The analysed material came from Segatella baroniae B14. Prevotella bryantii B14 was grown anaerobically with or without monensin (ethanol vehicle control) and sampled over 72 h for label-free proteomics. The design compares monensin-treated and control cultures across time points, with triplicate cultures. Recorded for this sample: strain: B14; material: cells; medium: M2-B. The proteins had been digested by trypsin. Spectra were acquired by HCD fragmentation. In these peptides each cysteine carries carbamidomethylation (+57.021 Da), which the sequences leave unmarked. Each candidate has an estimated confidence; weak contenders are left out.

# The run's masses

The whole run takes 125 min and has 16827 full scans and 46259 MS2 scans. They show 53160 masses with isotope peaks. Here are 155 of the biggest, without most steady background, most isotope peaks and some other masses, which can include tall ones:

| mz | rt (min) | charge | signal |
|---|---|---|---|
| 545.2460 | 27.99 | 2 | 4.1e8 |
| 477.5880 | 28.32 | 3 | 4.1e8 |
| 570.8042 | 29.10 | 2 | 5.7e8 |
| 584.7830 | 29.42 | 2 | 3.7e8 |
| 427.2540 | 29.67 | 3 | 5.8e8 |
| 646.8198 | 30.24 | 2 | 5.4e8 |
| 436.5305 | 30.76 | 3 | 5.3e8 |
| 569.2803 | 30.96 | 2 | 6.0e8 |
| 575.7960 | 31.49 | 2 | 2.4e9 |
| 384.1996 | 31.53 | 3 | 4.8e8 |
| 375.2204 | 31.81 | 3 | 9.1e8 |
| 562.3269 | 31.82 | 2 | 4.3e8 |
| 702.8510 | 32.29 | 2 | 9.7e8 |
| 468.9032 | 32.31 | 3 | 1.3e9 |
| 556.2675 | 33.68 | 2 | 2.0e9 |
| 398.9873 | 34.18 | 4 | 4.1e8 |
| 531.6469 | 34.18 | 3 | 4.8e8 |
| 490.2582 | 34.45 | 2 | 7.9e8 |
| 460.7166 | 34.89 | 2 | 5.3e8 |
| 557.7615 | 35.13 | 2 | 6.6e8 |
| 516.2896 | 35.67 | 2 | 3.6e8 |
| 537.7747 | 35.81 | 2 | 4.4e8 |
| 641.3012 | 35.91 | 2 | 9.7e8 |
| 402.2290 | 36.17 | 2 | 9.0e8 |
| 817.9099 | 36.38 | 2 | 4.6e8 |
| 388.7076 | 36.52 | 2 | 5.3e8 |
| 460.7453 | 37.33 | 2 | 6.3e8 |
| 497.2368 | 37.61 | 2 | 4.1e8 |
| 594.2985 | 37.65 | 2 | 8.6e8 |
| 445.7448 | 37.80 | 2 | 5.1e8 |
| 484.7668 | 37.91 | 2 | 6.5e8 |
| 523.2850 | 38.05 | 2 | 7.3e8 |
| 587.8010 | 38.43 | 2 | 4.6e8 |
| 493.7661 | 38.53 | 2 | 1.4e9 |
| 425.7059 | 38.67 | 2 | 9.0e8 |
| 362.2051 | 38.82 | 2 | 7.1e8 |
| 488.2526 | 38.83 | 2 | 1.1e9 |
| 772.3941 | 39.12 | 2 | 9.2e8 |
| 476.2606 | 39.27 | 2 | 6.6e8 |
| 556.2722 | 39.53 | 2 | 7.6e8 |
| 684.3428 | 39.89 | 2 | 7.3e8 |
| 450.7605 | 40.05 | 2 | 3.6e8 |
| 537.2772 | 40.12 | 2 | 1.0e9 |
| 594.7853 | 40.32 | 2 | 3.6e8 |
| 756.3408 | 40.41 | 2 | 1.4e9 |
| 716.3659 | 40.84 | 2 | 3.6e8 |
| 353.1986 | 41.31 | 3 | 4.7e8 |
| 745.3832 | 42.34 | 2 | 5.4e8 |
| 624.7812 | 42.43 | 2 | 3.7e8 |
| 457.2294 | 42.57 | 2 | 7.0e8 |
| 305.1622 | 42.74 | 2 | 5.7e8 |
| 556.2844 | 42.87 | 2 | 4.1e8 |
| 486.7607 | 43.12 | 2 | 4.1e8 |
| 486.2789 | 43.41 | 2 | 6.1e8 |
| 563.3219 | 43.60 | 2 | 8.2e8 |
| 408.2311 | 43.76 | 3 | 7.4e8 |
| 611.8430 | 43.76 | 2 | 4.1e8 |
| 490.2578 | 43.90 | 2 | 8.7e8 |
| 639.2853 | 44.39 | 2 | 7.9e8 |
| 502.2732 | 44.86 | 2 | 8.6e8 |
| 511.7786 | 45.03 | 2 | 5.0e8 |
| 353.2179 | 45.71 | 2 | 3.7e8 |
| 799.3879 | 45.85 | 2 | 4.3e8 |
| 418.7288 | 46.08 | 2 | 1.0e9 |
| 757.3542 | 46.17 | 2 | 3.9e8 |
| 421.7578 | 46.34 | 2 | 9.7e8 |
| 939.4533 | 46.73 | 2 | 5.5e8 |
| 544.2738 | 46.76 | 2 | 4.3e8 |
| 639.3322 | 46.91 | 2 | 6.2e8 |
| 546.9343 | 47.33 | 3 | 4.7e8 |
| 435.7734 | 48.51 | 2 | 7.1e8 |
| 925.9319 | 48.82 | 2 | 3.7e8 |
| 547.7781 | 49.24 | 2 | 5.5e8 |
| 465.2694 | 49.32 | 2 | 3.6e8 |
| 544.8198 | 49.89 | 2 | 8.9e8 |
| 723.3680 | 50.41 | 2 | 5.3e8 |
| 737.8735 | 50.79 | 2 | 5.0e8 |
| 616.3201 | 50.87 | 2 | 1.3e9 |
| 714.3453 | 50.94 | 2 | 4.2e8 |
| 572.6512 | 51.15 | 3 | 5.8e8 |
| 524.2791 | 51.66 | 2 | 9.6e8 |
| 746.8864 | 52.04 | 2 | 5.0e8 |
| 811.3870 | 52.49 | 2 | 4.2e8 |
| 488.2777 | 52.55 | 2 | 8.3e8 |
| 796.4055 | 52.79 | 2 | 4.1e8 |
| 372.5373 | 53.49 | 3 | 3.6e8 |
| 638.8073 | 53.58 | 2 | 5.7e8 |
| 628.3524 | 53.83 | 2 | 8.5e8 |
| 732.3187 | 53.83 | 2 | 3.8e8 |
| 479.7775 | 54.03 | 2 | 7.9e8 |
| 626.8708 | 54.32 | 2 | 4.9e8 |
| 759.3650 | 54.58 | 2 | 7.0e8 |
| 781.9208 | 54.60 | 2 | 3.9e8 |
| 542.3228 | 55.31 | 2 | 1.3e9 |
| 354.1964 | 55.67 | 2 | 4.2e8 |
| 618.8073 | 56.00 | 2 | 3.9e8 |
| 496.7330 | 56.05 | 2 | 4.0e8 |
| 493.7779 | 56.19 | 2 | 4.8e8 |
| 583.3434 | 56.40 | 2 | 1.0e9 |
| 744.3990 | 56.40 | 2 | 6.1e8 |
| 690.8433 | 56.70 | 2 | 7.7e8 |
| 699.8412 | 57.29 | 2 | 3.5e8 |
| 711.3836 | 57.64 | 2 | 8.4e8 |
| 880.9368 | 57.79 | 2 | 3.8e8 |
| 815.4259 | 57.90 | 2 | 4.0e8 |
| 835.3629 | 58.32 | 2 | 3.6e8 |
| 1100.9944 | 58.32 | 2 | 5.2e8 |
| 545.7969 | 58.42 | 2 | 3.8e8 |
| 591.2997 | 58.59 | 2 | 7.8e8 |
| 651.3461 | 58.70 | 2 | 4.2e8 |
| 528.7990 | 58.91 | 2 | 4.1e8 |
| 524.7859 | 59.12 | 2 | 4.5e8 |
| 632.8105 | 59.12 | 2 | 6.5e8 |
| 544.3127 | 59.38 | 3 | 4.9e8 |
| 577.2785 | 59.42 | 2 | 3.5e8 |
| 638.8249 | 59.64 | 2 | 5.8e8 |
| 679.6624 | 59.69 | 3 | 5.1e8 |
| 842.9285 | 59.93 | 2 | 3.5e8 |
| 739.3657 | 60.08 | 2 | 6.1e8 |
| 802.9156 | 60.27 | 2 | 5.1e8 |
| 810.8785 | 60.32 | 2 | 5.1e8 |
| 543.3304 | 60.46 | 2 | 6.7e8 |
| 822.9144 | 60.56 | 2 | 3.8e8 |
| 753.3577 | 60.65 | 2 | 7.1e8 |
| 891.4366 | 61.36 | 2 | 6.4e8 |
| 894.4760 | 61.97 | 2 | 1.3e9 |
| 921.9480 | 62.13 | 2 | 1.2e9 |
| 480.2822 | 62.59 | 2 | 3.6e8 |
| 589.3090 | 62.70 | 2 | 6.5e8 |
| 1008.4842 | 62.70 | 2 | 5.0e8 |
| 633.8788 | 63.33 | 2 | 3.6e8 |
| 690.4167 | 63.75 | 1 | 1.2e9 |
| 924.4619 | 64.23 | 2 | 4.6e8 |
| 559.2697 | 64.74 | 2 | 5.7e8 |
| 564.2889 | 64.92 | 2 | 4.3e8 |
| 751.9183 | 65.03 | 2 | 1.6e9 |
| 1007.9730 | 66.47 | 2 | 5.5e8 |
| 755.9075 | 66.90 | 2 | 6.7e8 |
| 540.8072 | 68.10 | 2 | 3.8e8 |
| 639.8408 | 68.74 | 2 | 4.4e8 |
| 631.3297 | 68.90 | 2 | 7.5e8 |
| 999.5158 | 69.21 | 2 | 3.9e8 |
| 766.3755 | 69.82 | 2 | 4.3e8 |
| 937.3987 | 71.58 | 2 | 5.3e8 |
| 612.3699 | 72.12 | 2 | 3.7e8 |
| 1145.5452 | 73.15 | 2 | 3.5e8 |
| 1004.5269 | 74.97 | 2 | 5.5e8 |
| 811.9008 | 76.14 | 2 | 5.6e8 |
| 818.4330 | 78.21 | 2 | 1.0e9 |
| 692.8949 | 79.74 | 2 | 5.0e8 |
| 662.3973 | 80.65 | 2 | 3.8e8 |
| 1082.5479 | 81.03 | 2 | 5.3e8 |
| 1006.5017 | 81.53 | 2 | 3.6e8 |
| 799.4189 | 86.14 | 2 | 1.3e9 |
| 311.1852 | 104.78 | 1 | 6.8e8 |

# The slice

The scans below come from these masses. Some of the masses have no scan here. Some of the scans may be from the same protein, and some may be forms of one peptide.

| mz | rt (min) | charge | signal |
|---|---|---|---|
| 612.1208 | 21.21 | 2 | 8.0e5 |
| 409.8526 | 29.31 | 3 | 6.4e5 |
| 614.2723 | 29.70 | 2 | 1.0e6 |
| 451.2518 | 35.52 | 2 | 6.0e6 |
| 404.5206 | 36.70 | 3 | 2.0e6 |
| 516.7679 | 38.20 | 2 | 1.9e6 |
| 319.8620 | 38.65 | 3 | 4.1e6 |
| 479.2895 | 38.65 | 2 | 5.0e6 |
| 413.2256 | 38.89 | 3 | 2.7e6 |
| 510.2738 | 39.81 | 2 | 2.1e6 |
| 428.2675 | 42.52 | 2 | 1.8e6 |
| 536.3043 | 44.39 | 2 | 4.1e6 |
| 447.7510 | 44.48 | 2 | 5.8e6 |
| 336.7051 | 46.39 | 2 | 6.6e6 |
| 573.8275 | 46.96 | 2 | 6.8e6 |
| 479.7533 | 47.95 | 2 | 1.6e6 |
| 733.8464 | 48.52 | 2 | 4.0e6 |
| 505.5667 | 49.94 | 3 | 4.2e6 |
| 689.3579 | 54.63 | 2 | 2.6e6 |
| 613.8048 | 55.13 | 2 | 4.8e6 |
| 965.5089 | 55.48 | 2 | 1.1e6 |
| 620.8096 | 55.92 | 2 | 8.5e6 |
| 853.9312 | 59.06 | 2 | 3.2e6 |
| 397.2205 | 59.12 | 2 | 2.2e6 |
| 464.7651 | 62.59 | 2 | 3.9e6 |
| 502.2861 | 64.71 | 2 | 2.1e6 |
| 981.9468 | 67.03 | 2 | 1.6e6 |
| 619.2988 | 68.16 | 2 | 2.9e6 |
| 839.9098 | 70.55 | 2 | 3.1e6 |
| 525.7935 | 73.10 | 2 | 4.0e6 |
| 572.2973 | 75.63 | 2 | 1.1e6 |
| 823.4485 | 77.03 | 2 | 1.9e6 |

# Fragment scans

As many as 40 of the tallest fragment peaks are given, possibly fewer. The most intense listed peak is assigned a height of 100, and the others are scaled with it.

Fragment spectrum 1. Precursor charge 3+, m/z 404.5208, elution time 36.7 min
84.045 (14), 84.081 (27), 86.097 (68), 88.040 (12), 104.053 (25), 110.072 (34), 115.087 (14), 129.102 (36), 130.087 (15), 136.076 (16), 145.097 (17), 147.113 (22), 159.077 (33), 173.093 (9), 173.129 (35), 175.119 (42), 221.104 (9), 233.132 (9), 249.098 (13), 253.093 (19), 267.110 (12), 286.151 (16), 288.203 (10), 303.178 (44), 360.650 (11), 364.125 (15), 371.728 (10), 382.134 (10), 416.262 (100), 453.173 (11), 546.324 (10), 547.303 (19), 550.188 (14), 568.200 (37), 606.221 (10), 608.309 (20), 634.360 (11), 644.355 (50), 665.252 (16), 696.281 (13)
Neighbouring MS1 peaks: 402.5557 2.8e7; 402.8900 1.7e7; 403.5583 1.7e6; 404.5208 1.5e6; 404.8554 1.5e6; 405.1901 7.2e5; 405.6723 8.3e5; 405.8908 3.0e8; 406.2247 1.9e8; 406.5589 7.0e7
Ion assignments: 175.119 -> y1 | 303.178 -> y2 | 416.262 -> y3 | 547.303 -> y4 | 644.355 -> y5 | 453.173 -> b4 | 568.200 -> b5 | 665.252 -> b6 | 286.151 -> y2-NH3 | 550.188 -> b5-H2O | 88.040 -> a1 | 159.077 -> a2 | 249.098 -> int. EH-H2O | 253.093 -> int. HD | 267.110 -> int. EH | 364.125 -> int. EHD-H2O | 382.134 -> int. EHD | 84.045 -> imm. E-H2O | 86.097 -> imm. L/I | 104.053 -> imm. M | 110.072 -> imm. H
Plausible peptides:
1) DAEHDPMLQR	firm, 99%

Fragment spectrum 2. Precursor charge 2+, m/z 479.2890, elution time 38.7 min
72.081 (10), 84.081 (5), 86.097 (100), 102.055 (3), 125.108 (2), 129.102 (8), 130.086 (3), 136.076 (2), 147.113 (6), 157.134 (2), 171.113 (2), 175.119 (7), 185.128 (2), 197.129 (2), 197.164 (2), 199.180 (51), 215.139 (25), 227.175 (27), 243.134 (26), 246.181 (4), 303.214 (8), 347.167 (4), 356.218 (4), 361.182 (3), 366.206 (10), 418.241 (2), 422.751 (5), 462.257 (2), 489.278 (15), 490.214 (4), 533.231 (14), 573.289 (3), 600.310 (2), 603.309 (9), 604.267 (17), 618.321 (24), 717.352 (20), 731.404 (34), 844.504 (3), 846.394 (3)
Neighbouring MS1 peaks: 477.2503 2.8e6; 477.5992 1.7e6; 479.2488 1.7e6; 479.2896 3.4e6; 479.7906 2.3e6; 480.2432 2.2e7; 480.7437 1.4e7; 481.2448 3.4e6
Ion assignments: 147.113 -> y1 | 303.214 -> y2 | 418.241 -> y3 | 489.278 -> y4 | 618.321 -> y5 | 731.404 -> y6 | 366.206 -> y6++ | 422.751 -> y7++ | 227.175 -> b2 | 129.102 -> y1-H2O | 130.086 -> y1-NH3 | 600.310 -> y5-H2O | 199.180 -> a2 | 84.081 -> imm. K-NH3 | 86.097 -> imm. L/I | 102.055 -> imm. E
Plausible peptides:
1) LLLEADRK	firm, 99%
Another precursor seems to contribute: LELAGEGDR (2+), giving 175.119 -> y1 | 243.134 -> b2 | 347.167 -> y3 | 356.218 -> b3 | 533.231 -> y5 | 604.267 -> y6 | 717.352 -> y7 | 846.394 -> y8

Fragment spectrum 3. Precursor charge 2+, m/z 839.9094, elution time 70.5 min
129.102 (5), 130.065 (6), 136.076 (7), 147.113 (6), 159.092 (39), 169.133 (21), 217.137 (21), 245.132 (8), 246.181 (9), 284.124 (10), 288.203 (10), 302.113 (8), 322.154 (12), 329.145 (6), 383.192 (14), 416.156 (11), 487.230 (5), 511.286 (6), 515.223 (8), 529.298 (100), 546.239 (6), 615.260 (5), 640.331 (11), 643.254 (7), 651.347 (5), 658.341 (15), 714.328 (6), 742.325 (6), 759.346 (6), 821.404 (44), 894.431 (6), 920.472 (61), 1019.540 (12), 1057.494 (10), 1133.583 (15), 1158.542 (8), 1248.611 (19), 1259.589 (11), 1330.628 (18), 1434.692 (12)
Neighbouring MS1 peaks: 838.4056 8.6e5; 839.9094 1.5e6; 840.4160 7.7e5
Ion assignments: 147.113 -> y1 | 246.181 -> y2 | 529.298 -> y5 | 658.341 -> y6 | 821.404 -> y7 | 920.472 -> y8 | 1019.540 -> y9 | 1133.583 -> y10 | 1248.611 -> y11 | 1434.692 -> y12 | 245.132 -> b2 | 546.239 -> b4 | 759.346 -> b6 | 129.102 -> y1-H2O | 511.286 -> y5-H2O | 640.331 -> y6-H2O | 643.254 -> b5-NH3 | 742.325 -> b6-NH3 | 217.137 -> a2 | 284.124 -> int. EPG | 302.113 -> int. WD | 329.145 -> int. DNV | 383.192 -> int. PGEV | 416.156 -> int. WDN | 515.223 -> int. WDNV | 136.076 -> imm. Y | 159.092 -> imm. W
Plausible peptides:
1) LMWDNVVYEPGEVK	firm, 99%
Another precursor seems to contribute: WYATTYQDFTDLR (2+), giving 288.203 -> y2 | 651.347 -> y5 | 894.431 -> y7 | 1057.494 -> y8 | 1158.542 -> y9 | 1259.589 -> y10 | 1330.628 -> y11

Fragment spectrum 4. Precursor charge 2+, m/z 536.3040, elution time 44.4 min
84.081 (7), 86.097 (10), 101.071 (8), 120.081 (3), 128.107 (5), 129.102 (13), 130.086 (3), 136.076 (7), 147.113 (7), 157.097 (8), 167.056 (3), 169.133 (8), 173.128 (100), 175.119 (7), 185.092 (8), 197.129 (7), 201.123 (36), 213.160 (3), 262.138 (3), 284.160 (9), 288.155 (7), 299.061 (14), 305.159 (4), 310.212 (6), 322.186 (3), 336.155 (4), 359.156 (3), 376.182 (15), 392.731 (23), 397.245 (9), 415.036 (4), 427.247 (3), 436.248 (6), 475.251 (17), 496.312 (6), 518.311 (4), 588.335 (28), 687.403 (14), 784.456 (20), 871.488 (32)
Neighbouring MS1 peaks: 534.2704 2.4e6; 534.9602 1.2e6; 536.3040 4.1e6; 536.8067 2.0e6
Ion assignments: 147.113 -> y1 | 262.138 -> y2 | 376.182 -> y3 | 475.251 -> y4 | 588.335 -> y5 | 687.403 -> y6 | 784.456 -> y7 | 392.731 -> y7++ | 871.488 -> y8 | 436.248 -> y8++ | 201.123 -> b2 | 288.155 -> b3 | 129.102 -> y1-H2O | 130.086 -> y1-NH3 | 359.156 -> y3-NH3 | 427.247 -> y8-H2O++ | 173.128 -> a2 | 157.097 -> int. SP-CO | 169.133 -> int. PV-CO | 185.092 -> int. SP | 197.129 -> int. PV | 213.160 -> int. VL | 284.160 -> int. VSP | 310.212 -> int. PVL | 397.245 -> int. SPVL | 84.081 -> imm. K-NH3 | 86.097 -> imm. L/I
Plausible peptides:
1) TVSPVLVNDK	firm, 99%

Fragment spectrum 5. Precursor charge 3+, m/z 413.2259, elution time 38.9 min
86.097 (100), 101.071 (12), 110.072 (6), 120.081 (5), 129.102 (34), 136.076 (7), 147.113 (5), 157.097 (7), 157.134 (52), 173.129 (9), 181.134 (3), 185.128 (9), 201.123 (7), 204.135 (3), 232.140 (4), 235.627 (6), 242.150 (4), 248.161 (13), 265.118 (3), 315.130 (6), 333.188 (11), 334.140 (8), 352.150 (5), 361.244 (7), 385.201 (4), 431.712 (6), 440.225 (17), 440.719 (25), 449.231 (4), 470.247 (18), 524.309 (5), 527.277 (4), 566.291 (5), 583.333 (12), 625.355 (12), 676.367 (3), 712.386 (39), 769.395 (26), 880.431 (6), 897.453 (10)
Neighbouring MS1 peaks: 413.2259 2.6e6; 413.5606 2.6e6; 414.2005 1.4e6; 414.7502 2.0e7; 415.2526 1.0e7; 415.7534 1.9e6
Ion assignments: 232.140 -> y2 | 333.188 -> y3 | 470.247 -> y4 | 235.627 -> y4++ | 583.333 -> y5 | 769.395 -> y7 | 385.201 -> y7++ | 897.453 -> y8 | 449.231 -> y8++ | 527.277 -> y10++ | 185.128 -> b2 | 242.150 -> b3 | 880.431 -> y8-NH3 | 440.225 -> y8-H2O++ | 440.719 -> y8-NH3++ | 157.134 -> a2 | 129.102 -> int. GV-CO | 157.097 -> int. GV | 315.130 -> int. QGE | 86.097 -> imm. L/I | 101.071 -> imm. Q | 110.072 -> imm. H
Plausible peptides:
1) AIGVQGEIHTGR	firm, 99%
Another precursor seems to contribute: ISTYITK (2+), giving 147.113 -> y1 | 201.123 -> b2 | 248.161 -> y2 | 361.244 -> y3 | 524.309 -> y4 | 625.355 -> y5 | 712.386 -> y6

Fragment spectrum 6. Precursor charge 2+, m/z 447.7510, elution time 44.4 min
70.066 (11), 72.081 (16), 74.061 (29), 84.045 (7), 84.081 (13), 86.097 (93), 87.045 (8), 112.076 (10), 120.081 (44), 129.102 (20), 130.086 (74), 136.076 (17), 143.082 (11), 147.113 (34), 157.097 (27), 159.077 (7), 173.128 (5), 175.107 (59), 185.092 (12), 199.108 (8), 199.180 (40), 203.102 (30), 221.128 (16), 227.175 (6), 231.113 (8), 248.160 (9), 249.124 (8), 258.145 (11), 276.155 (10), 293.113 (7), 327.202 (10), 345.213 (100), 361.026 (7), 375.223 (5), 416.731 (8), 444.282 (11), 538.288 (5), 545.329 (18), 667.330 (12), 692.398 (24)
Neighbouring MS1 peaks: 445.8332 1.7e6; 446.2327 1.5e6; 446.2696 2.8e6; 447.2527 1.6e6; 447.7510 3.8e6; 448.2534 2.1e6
Ion assignments: 147.113 -> y1 | 248.160 -> y2 | 345.213 -> y3 | 444.282 -> y4 | 545.329 -> y5 | 692.398 -> y6 | 203.102 -> b2 | 129.102 -> y1-H2O | 130.086 -> y1-NH3 | 327.202 -> y3-H2O | 185.092 -> b2-H2O | 74.061 -> a1 | 175.107 -> a2 | 199.108 -> int. PT | 221.128 -> int. TF-CO | 231.113 -> int. TF-H2O | 249.124 -> int. TF | 70.066 -> imm. P | 72.081 -> imm. V | 84.081 -> imm. K-NH3 | 120.081 -> imm. F
Plausible peptides:
1) TTFTVPTK	firm, 99%

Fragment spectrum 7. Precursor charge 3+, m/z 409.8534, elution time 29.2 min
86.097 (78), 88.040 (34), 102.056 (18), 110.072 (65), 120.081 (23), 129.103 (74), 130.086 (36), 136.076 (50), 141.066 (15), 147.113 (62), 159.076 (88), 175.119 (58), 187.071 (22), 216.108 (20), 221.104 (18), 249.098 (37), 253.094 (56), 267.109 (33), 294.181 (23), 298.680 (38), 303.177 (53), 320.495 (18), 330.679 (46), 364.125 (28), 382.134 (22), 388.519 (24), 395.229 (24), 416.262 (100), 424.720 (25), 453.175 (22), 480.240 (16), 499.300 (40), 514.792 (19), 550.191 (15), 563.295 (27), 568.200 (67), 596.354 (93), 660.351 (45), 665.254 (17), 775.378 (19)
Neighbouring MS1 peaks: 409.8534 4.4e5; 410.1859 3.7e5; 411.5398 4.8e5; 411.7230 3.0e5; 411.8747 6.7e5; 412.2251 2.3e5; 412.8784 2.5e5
Compared with scan 1, this peptide measures about 16.00 Da heavier. Shared peaks include scan 1's b4, b5, b6, y1, y2 and y3. Moved by the same mass: that scan's y4 to 563.295, y5 to 660.351.
Ion assignments: 175.119 -> y1 | 303.177 -> y2 | 416.262 -> y3 | 563.295 -> y4 | 660.351 -> y5 | 330.679 -> y5++ | 775.378 -> y6 | 187.071 -> b2 | 453.175 -> b4 | 568.200 -> b5 | 665.254 -> b6 | 499.300 -> y4-CH4SO | 596.354 -> y5-CH4SO | 298.680 -> y5-CH4SO++ | 550.191 -> b5-H2O | 88.040 -> a1 | 159.076 -> a2 | 388.519 -> precursor-CH4SO+++ | 249.098 -> int. EH-H2O | 253.094 -> int. HD | 267.109 -> int. EH | 364.125 -> int. EHD-H2O | 382.134 -> int. EHD | 86.097 -> imm. L/I | 102.056 -> imm. E | 110.072 -> imm. H
Plausible peptides:
1) DAEHDPM(+15.99)LQR	firm, 99%

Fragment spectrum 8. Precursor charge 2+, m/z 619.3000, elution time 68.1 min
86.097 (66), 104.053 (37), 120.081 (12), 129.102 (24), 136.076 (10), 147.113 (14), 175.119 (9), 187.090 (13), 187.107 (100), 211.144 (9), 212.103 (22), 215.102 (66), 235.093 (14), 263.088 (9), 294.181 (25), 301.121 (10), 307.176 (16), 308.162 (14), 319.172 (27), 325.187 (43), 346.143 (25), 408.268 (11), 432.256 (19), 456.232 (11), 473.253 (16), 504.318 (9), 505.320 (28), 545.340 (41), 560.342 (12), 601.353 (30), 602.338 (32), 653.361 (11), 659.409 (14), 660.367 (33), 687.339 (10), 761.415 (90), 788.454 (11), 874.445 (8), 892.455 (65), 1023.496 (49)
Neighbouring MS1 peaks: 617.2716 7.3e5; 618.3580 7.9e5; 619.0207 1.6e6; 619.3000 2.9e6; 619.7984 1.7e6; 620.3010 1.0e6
Ion assignments: 175.119 -> y1 | 319.172 -> y3 | 432.256 -> y4 | 545.340 -> y5 | 660.367 -> y6 | 761.415 -> y7 | 892.455 -> y8 | 1023.496 -> y9 | 215.102 -> b2 | 346.143 -> b3 | 874.445 -> y8-H2O | 187.107 -> a2 | 235.093 -> int. MM-CO | 263.088 -> int. MM | 86.097 -> imm. L/I | 104.053 -> imm. M
Plausible peptides:
1) DVMMTDLISGR	firm, 99%
Another precursor seems to contribute: ALKPENITSLEVSLAAAK (3+), giving 147.113 -> y1 | 560.342 -> y6 | 653.361 -> b6 | 659.409 -> y7 | 788.454 -> y8

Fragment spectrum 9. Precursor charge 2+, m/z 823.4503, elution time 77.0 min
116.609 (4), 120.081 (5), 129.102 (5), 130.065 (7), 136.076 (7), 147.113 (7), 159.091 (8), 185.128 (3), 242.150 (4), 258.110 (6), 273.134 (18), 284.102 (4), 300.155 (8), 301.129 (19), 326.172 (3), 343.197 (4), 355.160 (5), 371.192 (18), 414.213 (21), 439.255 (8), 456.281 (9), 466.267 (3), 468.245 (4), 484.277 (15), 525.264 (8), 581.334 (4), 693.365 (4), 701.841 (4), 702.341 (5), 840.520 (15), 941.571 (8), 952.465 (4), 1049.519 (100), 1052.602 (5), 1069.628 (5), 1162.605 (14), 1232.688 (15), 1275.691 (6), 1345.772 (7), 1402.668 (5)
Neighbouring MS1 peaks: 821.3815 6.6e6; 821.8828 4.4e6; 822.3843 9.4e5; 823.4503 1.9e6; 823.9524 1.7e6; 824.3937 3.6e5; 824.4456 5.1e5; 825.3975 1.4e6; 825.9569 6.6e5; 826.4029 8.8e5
Ion assignments: 147.113 -> y1 | 840.520 -> y7 | 941.571 -> y8 | 1069.628 -> y9 | 1232.688 -> y10 | 1345.772 -> y11 | 301.129 -> b2 | 414.213 -> b3 | 129.102 -> y1-H2O | 1052.602 -> y9-NH3 | 284.102 -> b2-NH3 | 273.134 -> a2 | 355.160 -> int. PEQ | 468.245 -> int. PEQI | 581.334 -> int. PEQIL | 136.076 -> imm. Y | 159.091 -> imm. W
Plausible peptides:
1) NWLYQTPEQILIK	firm, 99%
Another precursor seems to contribute: IAGELLPCVFNVSAR (2+), giving 185.128 -> b2 | 242.150 -> b3 | 371.192 -> b4 | 484.277 -> b5 | 693.365 -> y6 | 952.465 -> y8 | 1049.519 -> y9 | 1162.605 -> y10 | 1275.691 -> y11

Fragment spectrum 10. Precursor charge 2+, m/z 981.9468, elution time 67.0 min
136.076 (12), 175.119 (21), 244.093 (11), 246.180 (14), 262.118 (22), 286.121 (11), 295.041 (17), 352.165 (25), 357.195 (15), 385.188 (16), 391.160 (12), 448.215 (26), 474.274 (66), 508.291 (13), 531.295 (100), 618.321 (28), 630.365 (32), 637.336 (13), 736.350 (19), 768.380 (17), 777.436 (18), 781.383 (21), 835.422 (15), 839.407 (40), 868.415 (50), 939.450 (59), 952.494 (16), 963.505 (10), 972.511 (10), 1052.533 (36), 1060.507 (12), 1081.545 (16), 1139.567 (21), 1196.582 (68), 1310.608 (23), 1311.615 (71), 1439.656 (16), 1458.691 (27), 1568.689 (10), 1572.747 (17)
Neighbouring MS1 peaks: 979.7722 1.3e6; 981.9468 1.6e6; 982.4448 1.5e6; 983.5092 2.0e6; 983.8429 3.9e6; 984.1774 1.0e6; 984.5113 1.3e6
Ion assignments: 175.119 -> y1 | 448.215 -> y4 | 618.321 -> y6 | 781.383 -> y7 | 868.415 -> y8 | 939.450 -> y9 | 1052.533 -> y10 | 1139.567 -> y11 | 1196.582 -> y12 | 1311.615 -> y13 | 1458.691 -> y14 | 262.118 -> b2 | 391.160 -> b3 | 244.093 -> int. NE | 136.076 -> imm. Y
Plausible peptides:
1) FNENFDGSLASYGISADR	firm, 99%

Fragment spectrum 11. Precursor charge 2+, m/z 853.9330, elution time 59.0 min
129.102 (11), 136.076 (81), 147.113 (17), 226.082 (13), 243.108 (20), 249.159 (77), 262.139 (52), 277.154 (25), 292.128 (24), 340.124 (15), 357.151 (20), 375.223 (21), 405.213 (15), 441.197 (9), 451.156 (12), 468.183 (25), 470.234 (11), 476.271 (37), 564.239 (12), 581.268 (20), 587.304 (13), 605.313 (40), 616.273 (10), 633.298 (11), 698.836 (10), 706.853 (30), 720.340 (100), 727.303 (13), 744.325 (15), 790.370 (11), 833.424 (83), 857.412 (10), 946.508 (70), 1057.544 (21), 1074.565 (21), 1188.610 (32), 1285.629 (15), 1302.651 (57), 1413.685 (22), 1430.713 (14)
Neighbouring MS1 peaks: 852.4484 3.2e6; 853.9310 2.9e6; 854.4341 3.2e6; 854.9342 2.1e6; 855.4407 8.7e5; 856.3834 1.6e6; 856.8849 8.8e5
Ion assignments: 147.113 -> y1 | 262.139 -> y2 | 375.223 -> y3 | 476.271 -> y4 | 605.313 -> y5 | 720.340 -> y6 | 833.424 -> y7 | 946.508 -> y8 | 1074.565 -> y9 | 1188.610 -> y10 | 1302.651 -> y11 | 1430.713 -> y12 | 277.154 -> b2 | 405.213 -> b3 | 633.298 -> b5 | 129.102 -> y1-H2O | 587.304 -> y5-H2O | 1057.544 -> y9-NH3 | 1285.629 -> y11-NH3 | 1413.685 -> y12-NH3 | 706.853 -> y12-H2O++ | 616.273 -> b5-NH3 | 744.325 -> b6-NH3 | 857.412 -> b7-NH3 | 249.159 -> a2 | 243.108 -> int. QN | 292.128 -> int. YQ | 357.151 -> int. QNN | 470.234 -> int. NNQL | 136.076 -> imm. Y
Plausible peptides:
1) LYQNNQLIDETIDK	firm, 99%

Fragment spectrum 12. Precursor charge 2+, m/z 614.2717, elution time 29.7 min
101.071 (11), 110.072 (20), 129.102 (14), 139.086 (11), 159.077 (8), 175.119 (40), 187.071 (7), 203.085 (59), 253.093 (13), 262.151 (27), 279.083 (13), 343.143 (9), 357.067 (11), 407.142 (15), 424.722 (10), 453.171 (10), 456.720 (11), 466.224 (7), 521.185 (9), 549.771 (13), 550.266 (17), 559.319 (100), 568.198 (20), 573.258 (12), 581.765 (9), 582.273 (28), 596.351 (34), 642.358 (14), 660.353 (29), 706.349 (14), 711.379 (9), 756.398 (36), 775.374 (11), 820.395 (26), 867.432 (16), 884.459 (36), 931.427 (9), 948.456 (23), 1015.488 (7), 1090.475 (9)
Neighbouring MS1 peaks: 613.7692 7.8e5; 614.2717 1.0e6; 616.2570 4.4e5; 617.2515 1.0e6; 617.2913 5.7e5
Same neutral mass as scan 7, at another charge. Recurring here: scan 7's b2, b4, b5, y1, y5 and y6.
Ion assignments: 175.119 -> y1 | 660.353 -> y5 | 775.374 -> y6 | 456.720 -> y7++ | 187.071 -> b2 | 453.171 -> b4 | 568.198 -> b5 | 596.351 -> y5-CH4SO | 711.379 -> y6-CH4SO | 424.722 -> y7-CH4SO++ | 159.077 -> a2 | 582.273 -> precursor-CH4SO++ | 101.071 -> imm. Q | 110.072 -> imm. H
Plausible peptides:
1) DAEHDPM(+15.99)LQR	firm, 99%
Another precursor seems to contribute: M(+15.99)MQNM(+15.99)PTVSR (2+), giving 262.151 -> y2 | 279.083 -> b2 | 407.142 -> b3 | 521.185 -> b4 | 559.319 -> y5 | 706.349 -> y6 | 820.395 -> y7 | 948.456 -> y8

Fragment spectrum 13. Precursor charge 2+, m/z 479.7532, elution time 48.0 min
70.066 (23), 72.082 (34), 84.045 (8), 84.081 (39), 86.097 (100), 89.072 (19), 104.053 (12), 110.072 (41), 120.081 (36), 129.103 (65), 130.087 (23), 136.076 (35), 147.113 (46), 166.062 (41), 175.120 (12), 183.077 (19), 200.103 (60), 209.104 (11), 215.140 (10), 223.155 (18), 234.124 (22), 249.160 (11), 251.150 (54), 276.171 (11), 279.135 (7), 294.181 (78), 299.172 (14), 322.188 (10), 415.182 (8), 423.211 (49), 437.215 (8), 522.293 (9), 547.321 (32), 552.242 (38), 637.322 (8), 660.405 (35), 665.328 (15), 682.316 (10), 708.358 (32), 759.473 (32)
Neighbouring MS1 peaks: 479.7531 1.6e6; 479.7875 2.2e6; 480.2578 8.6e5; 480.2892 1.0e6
Ion assignments: 147.113 -> y1 | 294.181 -> y2 | 522.293 -> y4 | 637.322 -> y5 | 708.358 -> y6 | 423.211 -> y7++ | 251.150 -> b2 | 322.188 -> b3 | 437.215 -> b4 | 665.328 -> b6 | 129.103 -> y1-H2O | 130.087 -> y1-NH3 | 276.171 -> y2-H2O | 223.155 -> a2 | 209.104 -> int. HA | 415.182 -> int. ADLD | 84.081 -> imm. K-NH3 | 86.097 -> imm. L/I | 110.072 -> imm. H | 120.081 -> imm. F
Plausible peptides:
1) IHADLDFK	firm, 99%
Another precursor seems to contribute: AQVLGTLTR (2+), giving 175.120 -> y1 | 200.103 -> b2 | 299.172 -> b3 | 547.321 -> y5 | 660.405 -> y6 | 759.473 -> y7

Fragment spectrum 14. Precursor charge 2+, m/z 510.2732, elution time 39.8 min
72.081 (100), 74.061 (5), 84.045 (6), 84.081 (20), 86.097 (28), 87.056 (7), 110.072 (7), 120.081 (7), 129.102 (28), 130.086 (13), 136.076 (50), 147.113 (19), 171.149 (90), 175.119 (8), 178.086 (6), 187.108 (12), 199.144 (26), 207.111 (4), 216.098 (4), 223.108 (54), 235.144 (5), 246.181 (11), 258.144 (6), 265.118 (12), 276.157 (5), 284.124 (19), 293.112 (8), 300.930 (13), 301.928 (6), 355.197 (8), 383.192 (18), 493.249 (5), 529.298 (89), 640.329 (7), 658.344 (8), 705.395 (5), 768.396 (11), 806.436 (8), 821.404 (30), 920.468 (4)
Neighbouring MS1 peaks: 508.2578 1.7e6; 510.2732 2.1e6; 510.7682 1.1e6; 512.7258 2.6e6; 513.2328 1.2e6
Against scan 3, this peptide measures about 659.27 Da lighter. The peaks in common include that scan's y1, y2, y5, y6, y7 and y8.
Ion assignments: 147.113 -> y1 | 246.181 -> y2 | 529.298 -> y5 | 658.344 -> y6 | 821.404 -> y7 | 920.468 -> y8 | 199.144 -> b2 | 129.102 -> y1-H2O | 130.086 -> y1-NH3 | 640.329 -> y6-H2O | 171.149 -> a2 | 265.118 -> int. YE-CO | 284.124 -> int. EPG | 293.112 -> int. YE | 383.192 -> int. PGEV | 72.081 -> imm. V | 84.045 -> imm. E-H2O | 84.081 -> imm. K-NH3 | 136.076 -> imm. Y
Plausible peptides:
1) VVYEPGEVK	firm, 99%

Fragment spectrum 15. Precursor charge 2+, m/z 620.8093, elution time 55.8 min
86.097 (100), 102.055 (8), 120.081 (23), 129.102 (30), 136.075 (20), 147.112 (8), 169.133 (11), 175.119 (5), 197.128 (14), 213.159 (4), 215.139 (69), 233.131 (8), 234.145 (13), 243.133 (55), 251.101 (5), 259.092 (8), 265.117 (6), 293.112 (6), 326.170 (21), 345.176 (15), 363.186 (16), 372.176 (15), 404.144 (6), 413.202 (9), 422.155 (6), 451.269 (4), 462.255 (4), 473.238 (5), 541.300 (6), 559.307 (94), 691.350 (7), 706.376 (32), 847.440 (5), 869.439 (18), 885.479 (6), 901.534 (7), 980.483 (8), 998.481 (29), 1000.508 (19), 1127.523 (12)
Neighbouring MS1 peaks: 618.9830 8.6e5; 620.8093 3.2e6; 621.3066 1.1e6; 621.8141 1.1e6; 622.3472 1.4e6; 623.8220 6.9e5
Ion assignments: 147.112 -> y1 | 234.145 -> y2 | 363.186 -> y3 | 462.255 -> y4 | 559.307 -> y5 | 706.376 -> y6 | 869.439 -> y7 | 998.481 -> y8 | 1127.523 -> y9 | 243.133 -> b2 | 372.176 -> b3 | 129.102 -> y1-H2O | 345.176 -> y3-H2O | 541.300 -> y5-H2O | 215.139 -> a2 | 169.133 -> int. PV-CO | 197.128 -> int. PV | 259.092 -> int. EE | 265.117 -> int. EY-CO | 293.112 -> int. EY | 326.170 -> int. PVE | 404.144 -> int. EEY-H2O | 413.202 -> int. PVES | 422.155 -> int. EEY | 473.238 -> int. FPVE | 86.097 -> imm. L/I | 102.055 -> imm. E | 120.081 -> imm. F | 136.075 -> imm. Y
Plausible peptides:
1) IEEYFPVESK	firm, 99%

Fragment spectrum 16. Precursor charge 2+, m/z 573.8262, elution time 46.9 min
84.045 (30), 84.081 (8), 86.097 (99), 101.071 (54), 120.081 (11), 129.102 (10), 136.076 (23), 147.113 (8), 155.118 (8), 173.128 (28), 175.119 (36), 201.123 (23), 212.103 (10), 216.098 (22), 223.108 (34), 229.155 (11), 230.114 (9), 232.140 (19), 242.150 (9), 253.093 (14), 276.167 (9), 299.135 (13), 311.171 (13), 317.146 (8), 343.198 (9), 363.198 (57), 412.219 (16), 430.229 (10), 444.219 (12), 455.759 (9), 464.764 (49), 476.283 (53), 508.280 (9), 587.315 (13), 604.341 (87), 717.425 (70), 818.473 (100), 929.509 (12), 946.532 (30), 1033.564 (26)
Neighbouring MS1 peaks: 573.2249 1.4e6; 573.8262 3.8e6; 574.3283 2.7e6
Ion assignments: 175.119 -> y1 | 276.167 -> y2 | 363.198 -> y3 | 476.283 -> y4 | 604.341 -> y5 | 717.425 -> y6 | 818.473 -> y7 | 946.532 -> y8 | 1033.564 -> y9 | 201.123 -> b2 | 430.229 -> b4 | 587.315 -> y5-NH3 | 929.509 -> y8-NH3 | 464.764 -> y8-H2O++ | 508.280 -> y9-H2O++ | 311.171 -> b3-H2O | 412.219 -> b4-H2O | 173.128 -> a2 | 212.103 -> int. QT-H2O | 216.098 -> int. SQ | 230.114 -> int. QT | 242.150 -> int. LQ | 299.135 -> int. SQT-H2O | 317.146 -> int. SQT | 343.198 -> int. QTL | 84.045 -> imm. Q-NH3 | 86.097 -> imm. L/I | 101.071 -> imm. Q
Plausible peptides:
1) LSQTLQISTR	firm, 99%

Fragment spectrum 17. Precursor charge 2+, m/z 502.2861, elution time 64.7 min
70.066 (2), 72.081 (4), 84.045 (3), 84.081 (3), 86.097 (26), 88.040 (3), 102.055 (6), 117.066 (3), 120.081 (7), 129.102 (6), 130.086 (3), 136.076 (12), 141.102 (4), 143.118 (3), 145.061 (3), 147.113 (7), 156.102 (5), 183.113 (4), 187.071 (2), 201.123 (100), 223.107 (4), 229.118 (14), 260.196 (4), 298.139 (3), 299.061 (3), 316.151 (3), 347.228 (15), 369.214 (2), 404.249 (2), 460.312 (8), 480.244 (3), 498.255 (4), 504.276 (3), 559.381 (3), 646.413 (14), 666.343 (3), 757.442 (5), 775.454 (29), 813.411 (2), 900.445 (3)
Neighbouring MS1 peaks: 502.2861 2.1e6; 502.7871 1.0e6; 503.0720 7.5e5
Ion assignments: 147.113 -> y1 | 260.196 -> y2 | 347.228 -> y3 | 460.312 -> y4 | 559.381 -> y5 | 646.413 -> y6 | 775.454 -> y7 | 229.118 -> b2 | 129.102 -> y1-H2O | 130.086 -> y1-NH3 | 757.442 -> y7-H2O | 88.040 -> a1 | 201.123 -> a2 | 298.139 -> int. ESV-H2O | 316.151 -> int. ESV | 72.081 -> imm. V | 84.045 -> imm. E-H2O | 84.081 -> imm. K-NH3 | 86.097 -> imm. L/I | 102.055 -> imm. E
Plausible peptides:
1) DIESVISLK	firm, 99%

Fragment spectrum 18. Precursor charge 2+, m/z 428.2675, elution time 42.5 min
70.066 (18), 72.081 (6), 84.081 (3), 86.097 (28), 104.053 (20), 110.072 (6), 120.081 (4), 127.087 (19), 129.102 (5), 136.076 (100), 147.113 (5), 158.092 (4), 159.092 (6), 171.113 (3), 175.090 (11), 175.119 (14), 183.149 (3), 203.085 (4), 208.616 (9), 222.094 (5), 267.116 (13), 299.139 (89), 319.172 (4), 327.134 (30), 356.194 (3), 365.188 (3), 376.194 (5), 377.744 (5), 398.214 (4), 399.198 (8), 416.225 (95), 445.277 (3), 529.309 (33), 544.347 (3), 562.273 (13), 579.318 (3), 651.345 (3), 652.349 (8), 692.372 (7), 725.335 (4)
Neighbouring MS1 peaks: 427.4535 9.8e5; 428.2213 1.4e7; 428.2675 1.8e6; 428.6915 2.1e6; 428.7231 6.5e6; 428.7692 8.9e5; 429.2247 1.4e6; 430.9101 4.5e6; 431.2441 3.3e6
Ion assignments: 147.113 -> y1 | 445.277 -> y4 | 544.347 -> y5 | 377.744 -> y7++ | 129.102 -> y1-H2O | 171.113 -> a2 | 70.066 -> imm. P | 72.081 -> imm. V | 84.081 -> imm. K-NH3 | 86.097 -> imm. L/I
Plausible peptides:
1) TPLVIGQK	good, 90%
Another precursor seems to contribute: YYIPSGR (2+), giving 175.119 -> y1 | 319.172 -> y3 | 327.134 -> b2 | 416.225 -> y4 | 529.309 -> y5 | 692.372 -> y6

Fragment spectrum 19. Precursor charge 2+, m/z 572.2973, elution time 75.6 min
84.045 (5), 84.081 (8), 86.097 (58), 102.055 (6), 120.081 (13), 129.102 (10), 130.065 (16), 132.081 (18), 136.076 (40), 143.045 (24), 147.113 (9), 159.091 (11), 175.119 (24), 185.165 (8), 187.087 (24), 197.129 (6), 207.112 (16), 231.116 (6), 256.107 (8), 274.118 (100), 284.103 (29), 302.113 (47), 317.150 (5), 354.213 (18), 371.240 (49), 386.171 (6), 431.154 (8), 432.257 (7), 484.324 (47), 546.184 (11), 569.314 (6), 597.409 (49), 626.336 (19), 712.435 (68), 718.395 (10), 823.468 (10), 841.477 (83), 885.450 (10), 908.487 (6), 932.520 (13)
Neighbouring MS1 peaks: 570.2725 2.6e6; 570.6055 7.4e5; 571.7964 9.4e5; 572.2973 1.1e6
Ion assignments: 175.119 -> y1 | 371.240 -> y3 | 484.324 -> y4 | 597.409 -> y5 | 712.435 -> y6 | 841.477 -> y7 | 302.113 -> b2 | 431.154 -> b3 | 546.184 -> b4 | 354.213 -> y3-NH3 | 823.468 -> y7-H2O | 284.103 -> b2-H2O | 274.118 -> a2 | 197.129 -> int. PV | 84.045 -> imm. E-H2O | 86.097 -> imm. L/I | 102.055 -> imm. E | 159.091 -> imm. W
Plausible peptides:
1) DWEDILPVR picked at isotope +1	firm, 99%

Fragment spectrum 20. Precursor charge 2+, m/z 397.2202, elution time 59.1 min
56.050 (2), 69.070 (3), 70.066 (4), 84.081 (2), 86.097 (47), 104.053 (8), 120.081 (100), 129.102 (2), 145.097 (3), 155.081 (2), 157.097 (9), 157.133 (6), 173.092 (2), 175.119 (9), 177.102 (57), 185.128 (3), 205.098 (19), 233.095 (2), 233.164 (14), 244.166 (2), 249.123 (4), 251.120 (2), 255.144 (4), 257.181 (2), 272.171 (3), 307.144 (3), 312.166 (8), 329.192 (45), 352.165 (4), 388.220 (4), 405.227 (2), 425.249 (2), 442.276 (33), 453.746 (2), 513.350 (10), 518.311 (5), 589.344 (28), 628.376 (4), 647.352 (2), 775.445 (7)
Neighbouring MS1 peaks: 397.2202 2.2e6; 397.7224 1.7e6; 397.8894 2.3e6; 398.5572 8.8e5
Ion assignments: 175.119 -> y1 | 272.171 -> y2 | 329.192 -> y3 | 442.276 -> y4 | 589.344 -> y5 | 205.098 -> b2 | 352.165 -> b3 | 255.144 -> y2-NH3 | 312.166 -> y3-NH3 | 425.249 -> y4-NH3 | 177.102 -> a2 | 388.220 -> precursor-H2O++ | 155.081 -> int. GP | 70.066 -> imm. P | 86.097 -> imm. L/I | 120.081 -> imm. F
Plausible peptides:
1) GFFIGPR	firm, 99%

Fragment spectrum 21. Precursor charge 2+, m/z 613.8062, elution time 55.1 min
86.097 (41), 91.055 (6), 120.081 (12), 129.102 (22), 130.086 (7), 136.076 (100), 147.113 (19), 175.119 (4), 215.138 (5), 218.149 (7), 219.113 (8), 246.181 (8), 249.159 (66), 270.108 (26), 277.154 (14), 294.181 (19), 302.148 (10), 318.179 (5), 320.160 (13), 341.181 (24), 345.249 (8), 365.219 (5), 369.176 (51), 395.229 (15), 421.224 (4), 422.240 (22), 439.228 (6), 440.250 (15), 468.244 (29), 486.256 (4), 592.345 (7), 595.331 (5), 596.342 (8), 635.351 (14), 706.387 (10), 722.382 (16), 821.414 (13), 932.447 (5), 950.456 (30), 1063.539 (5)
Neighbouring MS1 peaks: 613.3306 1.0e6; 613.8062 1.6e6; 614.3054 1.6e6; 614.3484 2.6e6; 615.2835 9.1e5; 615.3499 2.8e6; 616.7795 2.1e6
Ion assignments: 147.113 -> y1 | 218.149 -> y2 | 365.219 -> y3 | 422.240 -> y4 | 592.345 -> y6 | 706.387 -> y7 | 821.414 -> y8 | 950.456 -> y9 | 1063.539 -> y10 | 277.154 -> b2 | 129.102 -> y1-H2O | 130.086 -> y1-NH3 | 932.447 -> y9-H2O | 249.159 -> a2 | 219.113 -> int. FA | 318.179 -> int. IGF | 86.097 -> imm. L/I | 120.081 -> imm. F | 136.076 -> imm. Y
Plausible peptides:
1) YLEDNGIGFAK	firm, 99%

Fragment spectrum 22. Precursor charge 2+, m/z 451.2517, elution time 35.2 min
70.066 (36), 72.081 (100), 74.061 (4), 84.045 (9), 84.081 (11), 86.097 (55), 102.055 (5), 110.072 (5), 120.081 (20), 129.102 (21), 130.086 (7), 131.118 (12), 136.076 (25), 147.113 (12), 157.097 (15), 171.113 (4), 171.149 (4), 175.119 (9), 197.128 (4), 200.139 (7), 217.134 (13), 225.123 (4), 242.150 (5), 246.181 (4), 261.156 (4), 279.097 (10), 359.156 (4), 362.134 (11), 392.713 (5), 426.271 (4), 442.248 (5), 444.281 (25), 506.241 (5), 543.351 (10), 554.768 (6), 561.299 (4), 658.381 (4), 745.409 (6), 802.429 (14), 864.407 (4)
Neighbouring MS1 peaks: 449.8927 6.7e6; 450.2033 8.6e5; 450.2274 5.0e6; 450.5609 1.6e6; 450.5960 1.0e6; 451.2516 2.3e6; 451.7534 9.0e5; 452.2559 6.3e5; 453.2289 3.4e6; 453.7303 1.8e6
Ion assignments: 147.113 -> y1 | 246.181 -> y2 | 444.281 -> y4 | 543.351 -> y5 | 658.381 -> y6 | 745.409 -> y7 | 802.429 -> y8 | 157.097 -> b2 | 359.156 -> b4 | 130.086 -> y1-NH3 | 426.271 -> y4-H2O | 392.713 -> y8-H2O++ | 129.102 -> a2 | 442.248 -> precursor-H2O++ | 197.128 -> int. VP | 70.066 -> imm. P | 72.081 -> imm. V | 74.061 -> imm. T | 84.081 -> imm. K-NH3
Plausible peptides:
1) VGSDVPTVK	firm, 99%

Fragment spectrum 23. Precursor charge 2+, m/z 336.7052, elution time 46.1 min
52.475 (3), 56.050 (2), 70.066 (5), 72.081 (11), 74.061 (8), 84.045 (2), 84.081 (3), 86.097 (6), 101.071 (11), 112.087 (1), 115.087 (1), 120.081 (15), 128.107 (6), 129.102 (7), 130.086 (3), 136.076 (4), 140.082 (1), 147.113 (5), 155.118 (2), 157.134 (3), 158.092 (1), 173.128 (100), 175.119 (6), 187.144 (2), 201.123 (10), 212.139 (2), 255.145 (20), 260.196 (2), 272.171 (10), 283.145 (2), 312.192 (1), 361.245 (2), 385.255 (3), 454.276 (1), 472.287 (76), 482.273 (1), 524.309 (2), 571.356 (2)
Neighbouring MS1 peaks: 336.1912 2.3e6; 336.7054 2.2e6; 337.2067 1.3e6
Ion assignments: 147.113 -> y1 | 571.356 -> y6 | 129.102 -> y1-H2O | 130.086 -> y1-NH3 | 201.123 -> y2-NH3 | 74.061 -> a1 | 70.066 -> imm. P | 84.081 -> imm. K-NH3
Plausible peptides:
1) TAGKPAK	speculative, 35%

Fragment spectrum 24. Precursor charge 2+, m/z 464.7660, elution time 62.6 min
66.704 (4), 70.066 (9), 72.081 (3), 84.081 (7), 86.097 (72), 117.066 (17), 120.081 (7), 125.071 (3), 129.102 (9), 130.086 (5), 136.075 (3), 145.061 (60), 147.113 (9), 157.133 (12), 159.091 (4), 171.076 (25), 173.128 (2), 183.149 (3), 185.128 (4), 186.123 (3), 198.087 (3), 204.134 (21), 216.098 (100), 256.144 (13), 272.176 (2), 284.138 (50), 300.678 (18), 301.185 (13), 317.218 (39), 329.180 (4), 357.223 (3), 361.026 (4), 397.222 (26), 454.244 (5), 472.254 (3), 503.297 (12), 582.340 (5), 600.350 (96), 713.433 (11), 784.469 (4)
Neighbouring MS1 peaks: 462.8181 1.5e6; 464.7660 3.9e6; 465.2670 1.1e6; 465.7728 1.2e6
Ion assignments: 147.113 -> y1 | 204.134 -> y2 | 317.218 -> y3 | 503.297 -> y4 | 600.350 -> y5 | 300.678 -> y5++ | 713.433 -> y6 | 357.223 -> y6++ | 784.469 -> y7 | 145.061 -> b2 | 216.098 -> b3 | 329.180 -> b4 | 129.102 -> y1-H2O | 130.086 -> y1-NH3 | 186.123 -> y2-H2O | 198.087 -> b3-H2O | 117.066 -> a2 | 301.185 -> a4 | 157.133 -> int. AL-CO | 185.128 -> int. AL | 256.144 -> int. PW-CO | 284.138 -> int. PW | 397.222 -> int. LPW | 454.244 -> int. PWIG | 70.066 -> imm. P | 84.081 -> imm. K-NH3 | 86.097 -> imm. L/I | 159.091 -> imm. W
Plausible peptides:
1) SGALPWIGK	firm, 99%

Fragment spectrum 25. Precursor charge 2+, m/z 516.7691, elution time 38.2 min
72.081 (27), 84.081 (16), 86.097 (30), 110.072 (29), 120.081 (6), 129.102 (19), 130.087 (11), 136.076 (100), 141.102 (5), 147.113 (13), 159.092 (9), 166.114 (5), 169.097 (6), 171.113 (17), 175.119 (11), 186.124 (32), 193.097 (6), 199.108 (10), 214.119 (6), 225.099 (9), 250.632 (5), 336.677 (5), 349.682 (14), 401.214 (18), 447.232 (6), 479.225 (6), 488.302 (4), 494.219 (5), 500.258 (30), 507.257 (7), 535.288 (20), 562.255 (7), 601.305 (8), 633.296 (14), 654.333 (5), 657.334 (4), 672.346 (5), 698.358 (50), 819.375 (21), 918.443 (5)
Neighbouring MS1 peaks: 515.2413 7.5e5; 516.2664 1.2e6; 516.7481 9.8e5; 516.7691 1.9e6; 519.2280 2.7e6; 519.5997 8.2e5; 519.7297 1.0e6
Ion assignments: 175.119 -> y1 | 500.258 -> y4 | 250.632 -> y4++ | 601.305 -> y5 | 698.358 -> y6 | 349.682 -> y6++ | 918.443 -> y8 | 171.113 -> b2 | 507.257 -> precursor-H2O++ | 199.108 -> int. PT | 86.097 -> imm. L/I | 136.076 -> imm. Y
Plausible peptides:
1) IGYPTPNNR picked at isotope +1	firm, 99%

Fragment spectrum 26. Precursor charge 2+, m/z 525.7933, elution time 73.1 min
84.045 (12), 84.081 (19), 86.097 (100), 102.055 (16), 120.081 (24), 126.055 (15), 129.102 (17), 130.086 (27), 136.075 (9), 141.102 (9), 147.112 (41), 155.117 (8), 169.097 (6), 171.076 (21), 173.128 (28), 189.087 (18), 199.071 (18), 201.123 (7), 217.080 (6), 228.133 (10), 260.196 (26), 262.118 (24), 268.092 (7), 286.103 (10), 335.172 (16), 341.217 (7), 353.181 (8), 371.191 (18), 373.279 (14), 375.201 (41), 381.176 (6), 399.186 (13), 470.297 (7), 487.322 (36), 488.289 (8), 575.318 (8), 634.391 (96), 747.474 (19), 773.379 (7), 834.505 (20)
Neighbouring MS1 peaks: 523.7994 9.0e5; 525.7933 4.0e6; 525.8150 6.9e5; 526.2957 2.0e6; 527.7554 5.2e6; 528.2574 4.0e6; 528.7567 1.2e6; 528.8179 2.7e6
Ion assignments: 147.112 -> y1 | 260.196 -> y2 | 373.279 -> y3 | 487.322 -> y4 | 634.391 -> y5 | 747.474 -> y6 | 834.505 -> y7 | 217.080 -> b2 | 129.102 -> y1-H2O | 130.086 -> y1-NH3 | 470.297 -> y4-NH3 | 199.071 -> b2-H2O | 286.103 -> b3-H2O | 399.186 -> b4-H2O | 773.379 -> b7-H2O | 102.055 -> a1 | 189.087 -> a2 | 173.128 -> int. SL-CO | 201.123 -> int. SL | 228.133 -> int. NL | 262.118 -> int. FN | 341.217 -> int. NLI | 375.201 -> int. LFN | 488.289 -> int. LFNL | 84.045 -> imm. E-H2O | 84.081 -> imm. K-NH3 | 86.097 -> imm. L/I | 120.081 -> imm. F
Plausible peptides:
1) ESSLFNLIK	firm, 99%

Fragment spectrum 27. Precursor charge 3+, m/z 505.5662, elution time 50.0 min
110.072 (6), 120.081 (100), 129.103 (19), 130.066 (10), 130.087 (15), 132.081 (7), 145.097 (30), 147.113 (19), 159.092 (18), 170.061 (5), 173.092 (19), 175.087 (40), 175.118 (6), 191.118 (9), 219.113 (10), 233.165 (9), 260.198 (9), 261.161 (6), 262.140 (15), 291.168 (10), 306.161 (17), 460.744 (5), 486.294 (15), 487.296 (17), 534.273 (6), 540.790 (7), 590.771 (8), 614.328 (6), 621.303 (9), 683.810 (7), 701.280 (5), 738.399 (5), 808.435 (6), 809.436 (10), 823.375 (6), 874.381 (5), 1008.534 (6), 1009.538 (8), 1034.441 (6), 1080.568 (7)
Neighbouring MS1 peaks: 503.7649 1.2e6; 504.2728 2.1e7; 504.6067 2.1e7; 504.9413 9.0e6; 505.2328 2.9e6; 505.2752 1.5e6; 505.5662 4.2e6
Ion assignments: no assignments
Plausible peptides: no peptide assigned

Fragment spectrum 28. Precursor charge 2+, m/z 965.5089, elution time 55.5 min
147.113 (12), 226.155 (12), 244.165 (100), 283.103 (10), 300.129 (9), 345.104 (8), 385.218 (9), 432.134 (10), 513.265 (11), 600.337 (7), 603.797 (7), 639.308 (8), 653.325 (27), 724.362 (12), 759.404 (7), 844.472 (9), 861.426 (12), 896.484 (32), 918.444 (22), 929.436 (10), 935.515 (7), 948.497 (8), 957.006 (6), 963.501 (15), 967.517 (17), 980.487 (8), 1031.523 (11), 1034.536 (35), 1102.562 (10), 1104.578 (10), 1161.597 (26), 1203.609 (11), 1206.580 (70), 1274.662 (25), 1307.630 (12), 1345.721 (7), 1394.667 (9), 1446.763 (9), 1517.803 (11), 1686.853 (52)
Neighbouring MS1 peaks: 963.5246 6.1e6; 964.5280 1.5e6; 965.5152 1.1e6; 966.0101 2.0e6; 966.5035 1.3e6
Ion assignments: 147.113 -> y1 | 244.165 -> y2 | 600.337 -> y6 | 896.484 -> y9 | 967.517 -> y10 | 1104.578 -> y11 | 1161.597 -> y12 | 1345.721 -> y14 | 1446.763 -> y15 | 1517.803 -> y16 | 759.404 -> y16++ | 300.129 -> b4 | 963.501 -> b11 | 1034.536 -> b12 | 1686.853 -> b19 | 226.155 -> y2-H2O | 283.103 -> b4-NH3 | 639.308 -> b8-NH3 | 957.006 -> precursor-NH3++
Plausible peptides:
1) GNAGIATALGHAPQAGLADPK	firm, 99%

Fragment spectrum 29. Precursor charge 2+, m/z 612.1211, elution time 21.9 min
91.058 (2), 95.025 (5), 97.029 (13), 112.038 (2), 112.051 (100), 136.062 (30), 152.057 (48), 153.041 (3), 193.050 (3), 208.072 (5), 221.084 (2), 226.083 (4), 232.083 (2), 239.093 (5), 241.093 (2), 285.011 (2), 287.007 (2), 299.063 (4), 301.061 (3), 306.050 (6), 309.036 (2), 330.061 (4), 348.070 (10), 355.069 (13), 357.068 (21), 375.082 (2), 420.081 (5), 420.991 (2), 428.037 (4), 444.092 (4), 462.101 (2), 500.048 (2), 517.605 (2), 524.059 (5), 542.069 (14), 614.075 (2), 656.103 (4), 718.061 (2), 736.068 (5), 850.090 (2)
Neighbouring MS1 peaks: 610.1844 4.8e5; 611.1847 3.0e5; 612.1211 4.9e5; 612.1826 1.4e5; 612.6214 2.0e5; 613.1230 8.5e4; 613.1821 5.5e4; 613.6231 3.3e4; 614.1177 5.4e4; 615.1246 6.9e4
Ion assignments: no assignments
Plausible peptides: none found

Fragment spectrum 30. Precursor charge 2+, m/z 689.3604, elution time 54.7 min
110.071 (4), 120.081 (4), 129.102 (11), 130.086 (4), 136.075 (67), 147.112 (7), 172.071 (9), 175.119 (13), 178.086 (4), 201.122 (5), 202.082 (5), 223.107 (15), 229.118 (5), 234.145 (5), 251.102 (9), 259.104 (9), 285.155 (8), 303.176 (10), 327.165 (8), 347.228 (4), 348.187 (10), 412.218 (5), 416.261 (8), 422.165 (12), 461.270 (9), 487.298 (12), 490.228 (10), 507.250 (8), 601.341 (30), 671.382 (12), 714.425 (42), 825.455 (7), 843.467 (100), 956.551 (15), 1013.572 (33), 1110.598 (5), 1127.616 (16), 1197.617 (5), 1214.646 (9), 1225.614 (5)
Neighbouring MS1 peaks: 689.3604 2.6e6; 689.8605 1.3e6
Ion assignments: 175.119 -> y1 | 303.176 -> y2 | 416.261 -> y3 | 487.298 -> y4 | 601.341 -> y5 | 714.425 -> y6 | 843.467 -> y7 | 956.551 -> y8 | 1013.572 -> y9 | 1127.616 -> y10 | 1214.646 -> y11 | 251.102 -> b2 | 422.165 -> b4 | 825.455 -> y7-H2O | 1110.598 -> y10-NH3 | 1197.617 -> y11-NH3 | 223.107 -> a2 | 172.071 -> int. NG | 202.082 -> int. SN | 259.104 -> int. SNG | 285.155 -> int. NGI | 136.075 -> imm. Y
Plausible peptides:
1) YSNGIELNAIQR	firm, 99%

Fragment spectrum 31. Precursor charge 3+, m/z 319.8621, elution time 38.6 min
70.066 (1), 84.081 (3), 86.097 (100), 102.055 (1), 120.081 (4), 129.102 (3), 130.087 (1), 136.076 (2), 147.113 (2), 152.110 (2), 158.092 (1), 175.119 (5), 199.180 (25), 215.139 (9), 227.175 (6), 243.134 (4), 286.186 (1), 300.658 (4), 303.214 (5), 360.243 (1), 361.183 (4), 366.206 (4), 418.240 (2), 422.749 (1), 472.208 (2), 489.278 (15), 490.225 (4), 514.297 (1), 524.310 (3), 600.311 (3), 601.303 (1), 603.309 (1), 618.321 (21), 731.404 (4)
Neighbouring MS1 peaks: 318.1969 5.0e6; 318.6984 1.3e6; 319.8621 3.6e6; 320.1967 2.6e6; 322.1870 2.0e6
The same neutral mass as scan 2, at another charge and at about the same time. The peaks in common include that scan's y1, y2, y3, y4, y5, y6, y6++ and y7++.
Ion assignments: 147.113 -> y1 | 303.214 -> y2 | 152.110 -> y2++ | 418.240 -> y3 | 489.278 -> y4 | 618.321 -> y5 | 731.404 -> y6 | 366.206 -> y6++ | 422.749 -> y7++ | 227.175 -> b2 | 129.102 -> y1-H2O | 130.087 -> y1-NH3 | 286.186 -> y2-NH3 | 600.311 -> y5-H2O | 300.658 -> y5-H2O++ | 199.180 -> a2 | 215.139 -> int. LE-CO | 243.134 -> int. LE | 84.081 -> imm. K-NH3 | 86.097 -> imm. L/I | 102.055 -> imm. E
Plausible peptides:
1) LLLEADRK	firm, 99%

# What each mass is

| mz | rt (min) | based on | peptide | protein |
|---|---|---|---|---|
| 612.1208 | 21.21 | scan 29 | not assigned | - |
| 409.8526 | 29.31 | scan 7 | DAEHDPM(+15.99)LQR | purL |
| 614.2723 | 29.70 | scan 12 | DAEHDPM(+15.99)LQR | purL |
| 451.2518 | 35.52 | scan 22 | VGSDVPTVK | purL |
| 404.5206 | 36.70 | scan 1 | DAEHDPMLQR | purL |
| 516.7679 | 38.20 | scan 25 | IGYPTPNNR picked at isotope +1 | purL |
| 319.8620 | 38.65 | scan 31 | LLLEADRK | Beta-galactosidase (D8DY33) |
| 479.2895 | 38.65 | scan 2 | LLLEADRK | Beta-galactosidase (D8DY33) |
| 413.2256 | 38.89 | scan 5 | AIGVQGEIHTGR | Beta-galactosidase (D8DY33) |
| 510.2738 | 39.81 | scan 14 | VVYEPGEVK | Beta-galactosidase (D8DY33) |
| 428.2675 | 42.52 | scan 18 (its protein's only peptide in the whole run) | TPLVIGQK | Amidophosphoribosyltransferase (D8DVB2) (rests on one peptide) |
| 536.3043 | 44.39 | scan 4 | TVSPVLVNDK | purL |
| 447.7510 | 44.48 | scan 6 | TTFTVPTK | Beta-galactosidase (D8DY33) |
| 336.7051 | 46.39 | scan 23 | TAGKPAK (only a guess) | Beta-galactosidase (D8DY33), if the peptide is right |
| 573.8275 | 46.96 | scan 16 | LSQTLQISTR | Beta-galactosidase (D8DY33) |
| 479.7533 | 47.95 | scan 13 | IHADLDFK | Beta-galactosidase (D8DY33) |
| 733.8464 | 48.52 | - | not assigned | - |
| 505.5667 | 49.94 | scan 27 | not assigned | - |
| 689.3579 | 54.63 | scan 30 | YSNGIELNAIQR | purL |
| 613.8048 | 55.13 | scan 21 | YLEDNGIGFAK | purL |
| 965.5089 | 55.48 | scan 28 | GNAGIATALGHAPQAGLADPK | purL |
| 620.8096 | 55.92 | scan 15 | IEEYFPVESK | purL |
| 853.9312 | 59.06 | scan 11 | LYQNNQLIDETIDK | Beta-galactosidase (D8DY33) |
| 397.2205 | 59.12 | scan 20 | GFFIGPR | purL |
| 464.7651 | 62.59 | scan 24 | SGALPWIGK | Beta-galactosidase (D8DY33) |
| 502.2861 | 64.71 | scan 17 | DIESVISLK | purL |
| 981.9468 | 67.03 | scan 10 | FNENFDGSLASYGISADR | purL |
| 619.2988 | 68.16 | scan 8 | DVMMTDLISGR | purL |
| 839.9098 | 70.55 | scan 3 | LMWDNVVYEPGEVK | Beta-galactosidase (D8DY33) |
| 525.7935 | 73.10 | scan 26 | ESSLFNLIK | purL |
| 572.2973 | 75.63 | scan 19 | DWEDILPVR picked at isotope +1 | purL |
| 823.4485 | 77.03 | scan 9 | NWLYQTPEQILIK | purL |

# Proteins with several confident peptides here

- Scans 1, 4, 7, 8, 9, 10, 12, 15, 17, 19, 20, 21, 22, 25, 26, 28 and 30: 15 peptides of Phosphoribosylformylglycinamidine synthase (purL, D8DXZ9, Segatella baroniae). These scans cover residues 46-52, 78-97, 185-193, 237-245, 307-328, 417-428, 641-661, 771-780, 808-816, 902-921, 976-993 and 1028-1038 of its 1248 residues.
- Scans 2, 3, 5, 6, 11, 13, 14, 16, 24 and 31: 9 peptides of Beta-galactosidase (PBR_0764, D8DY33, Segatella baroniae). These scans cover residues 66-74, 79-86, 231-238, 257-270, 630-641, 657-670, 695-702 and 793-802 of its 802 residues. Scan 23 may belong here too.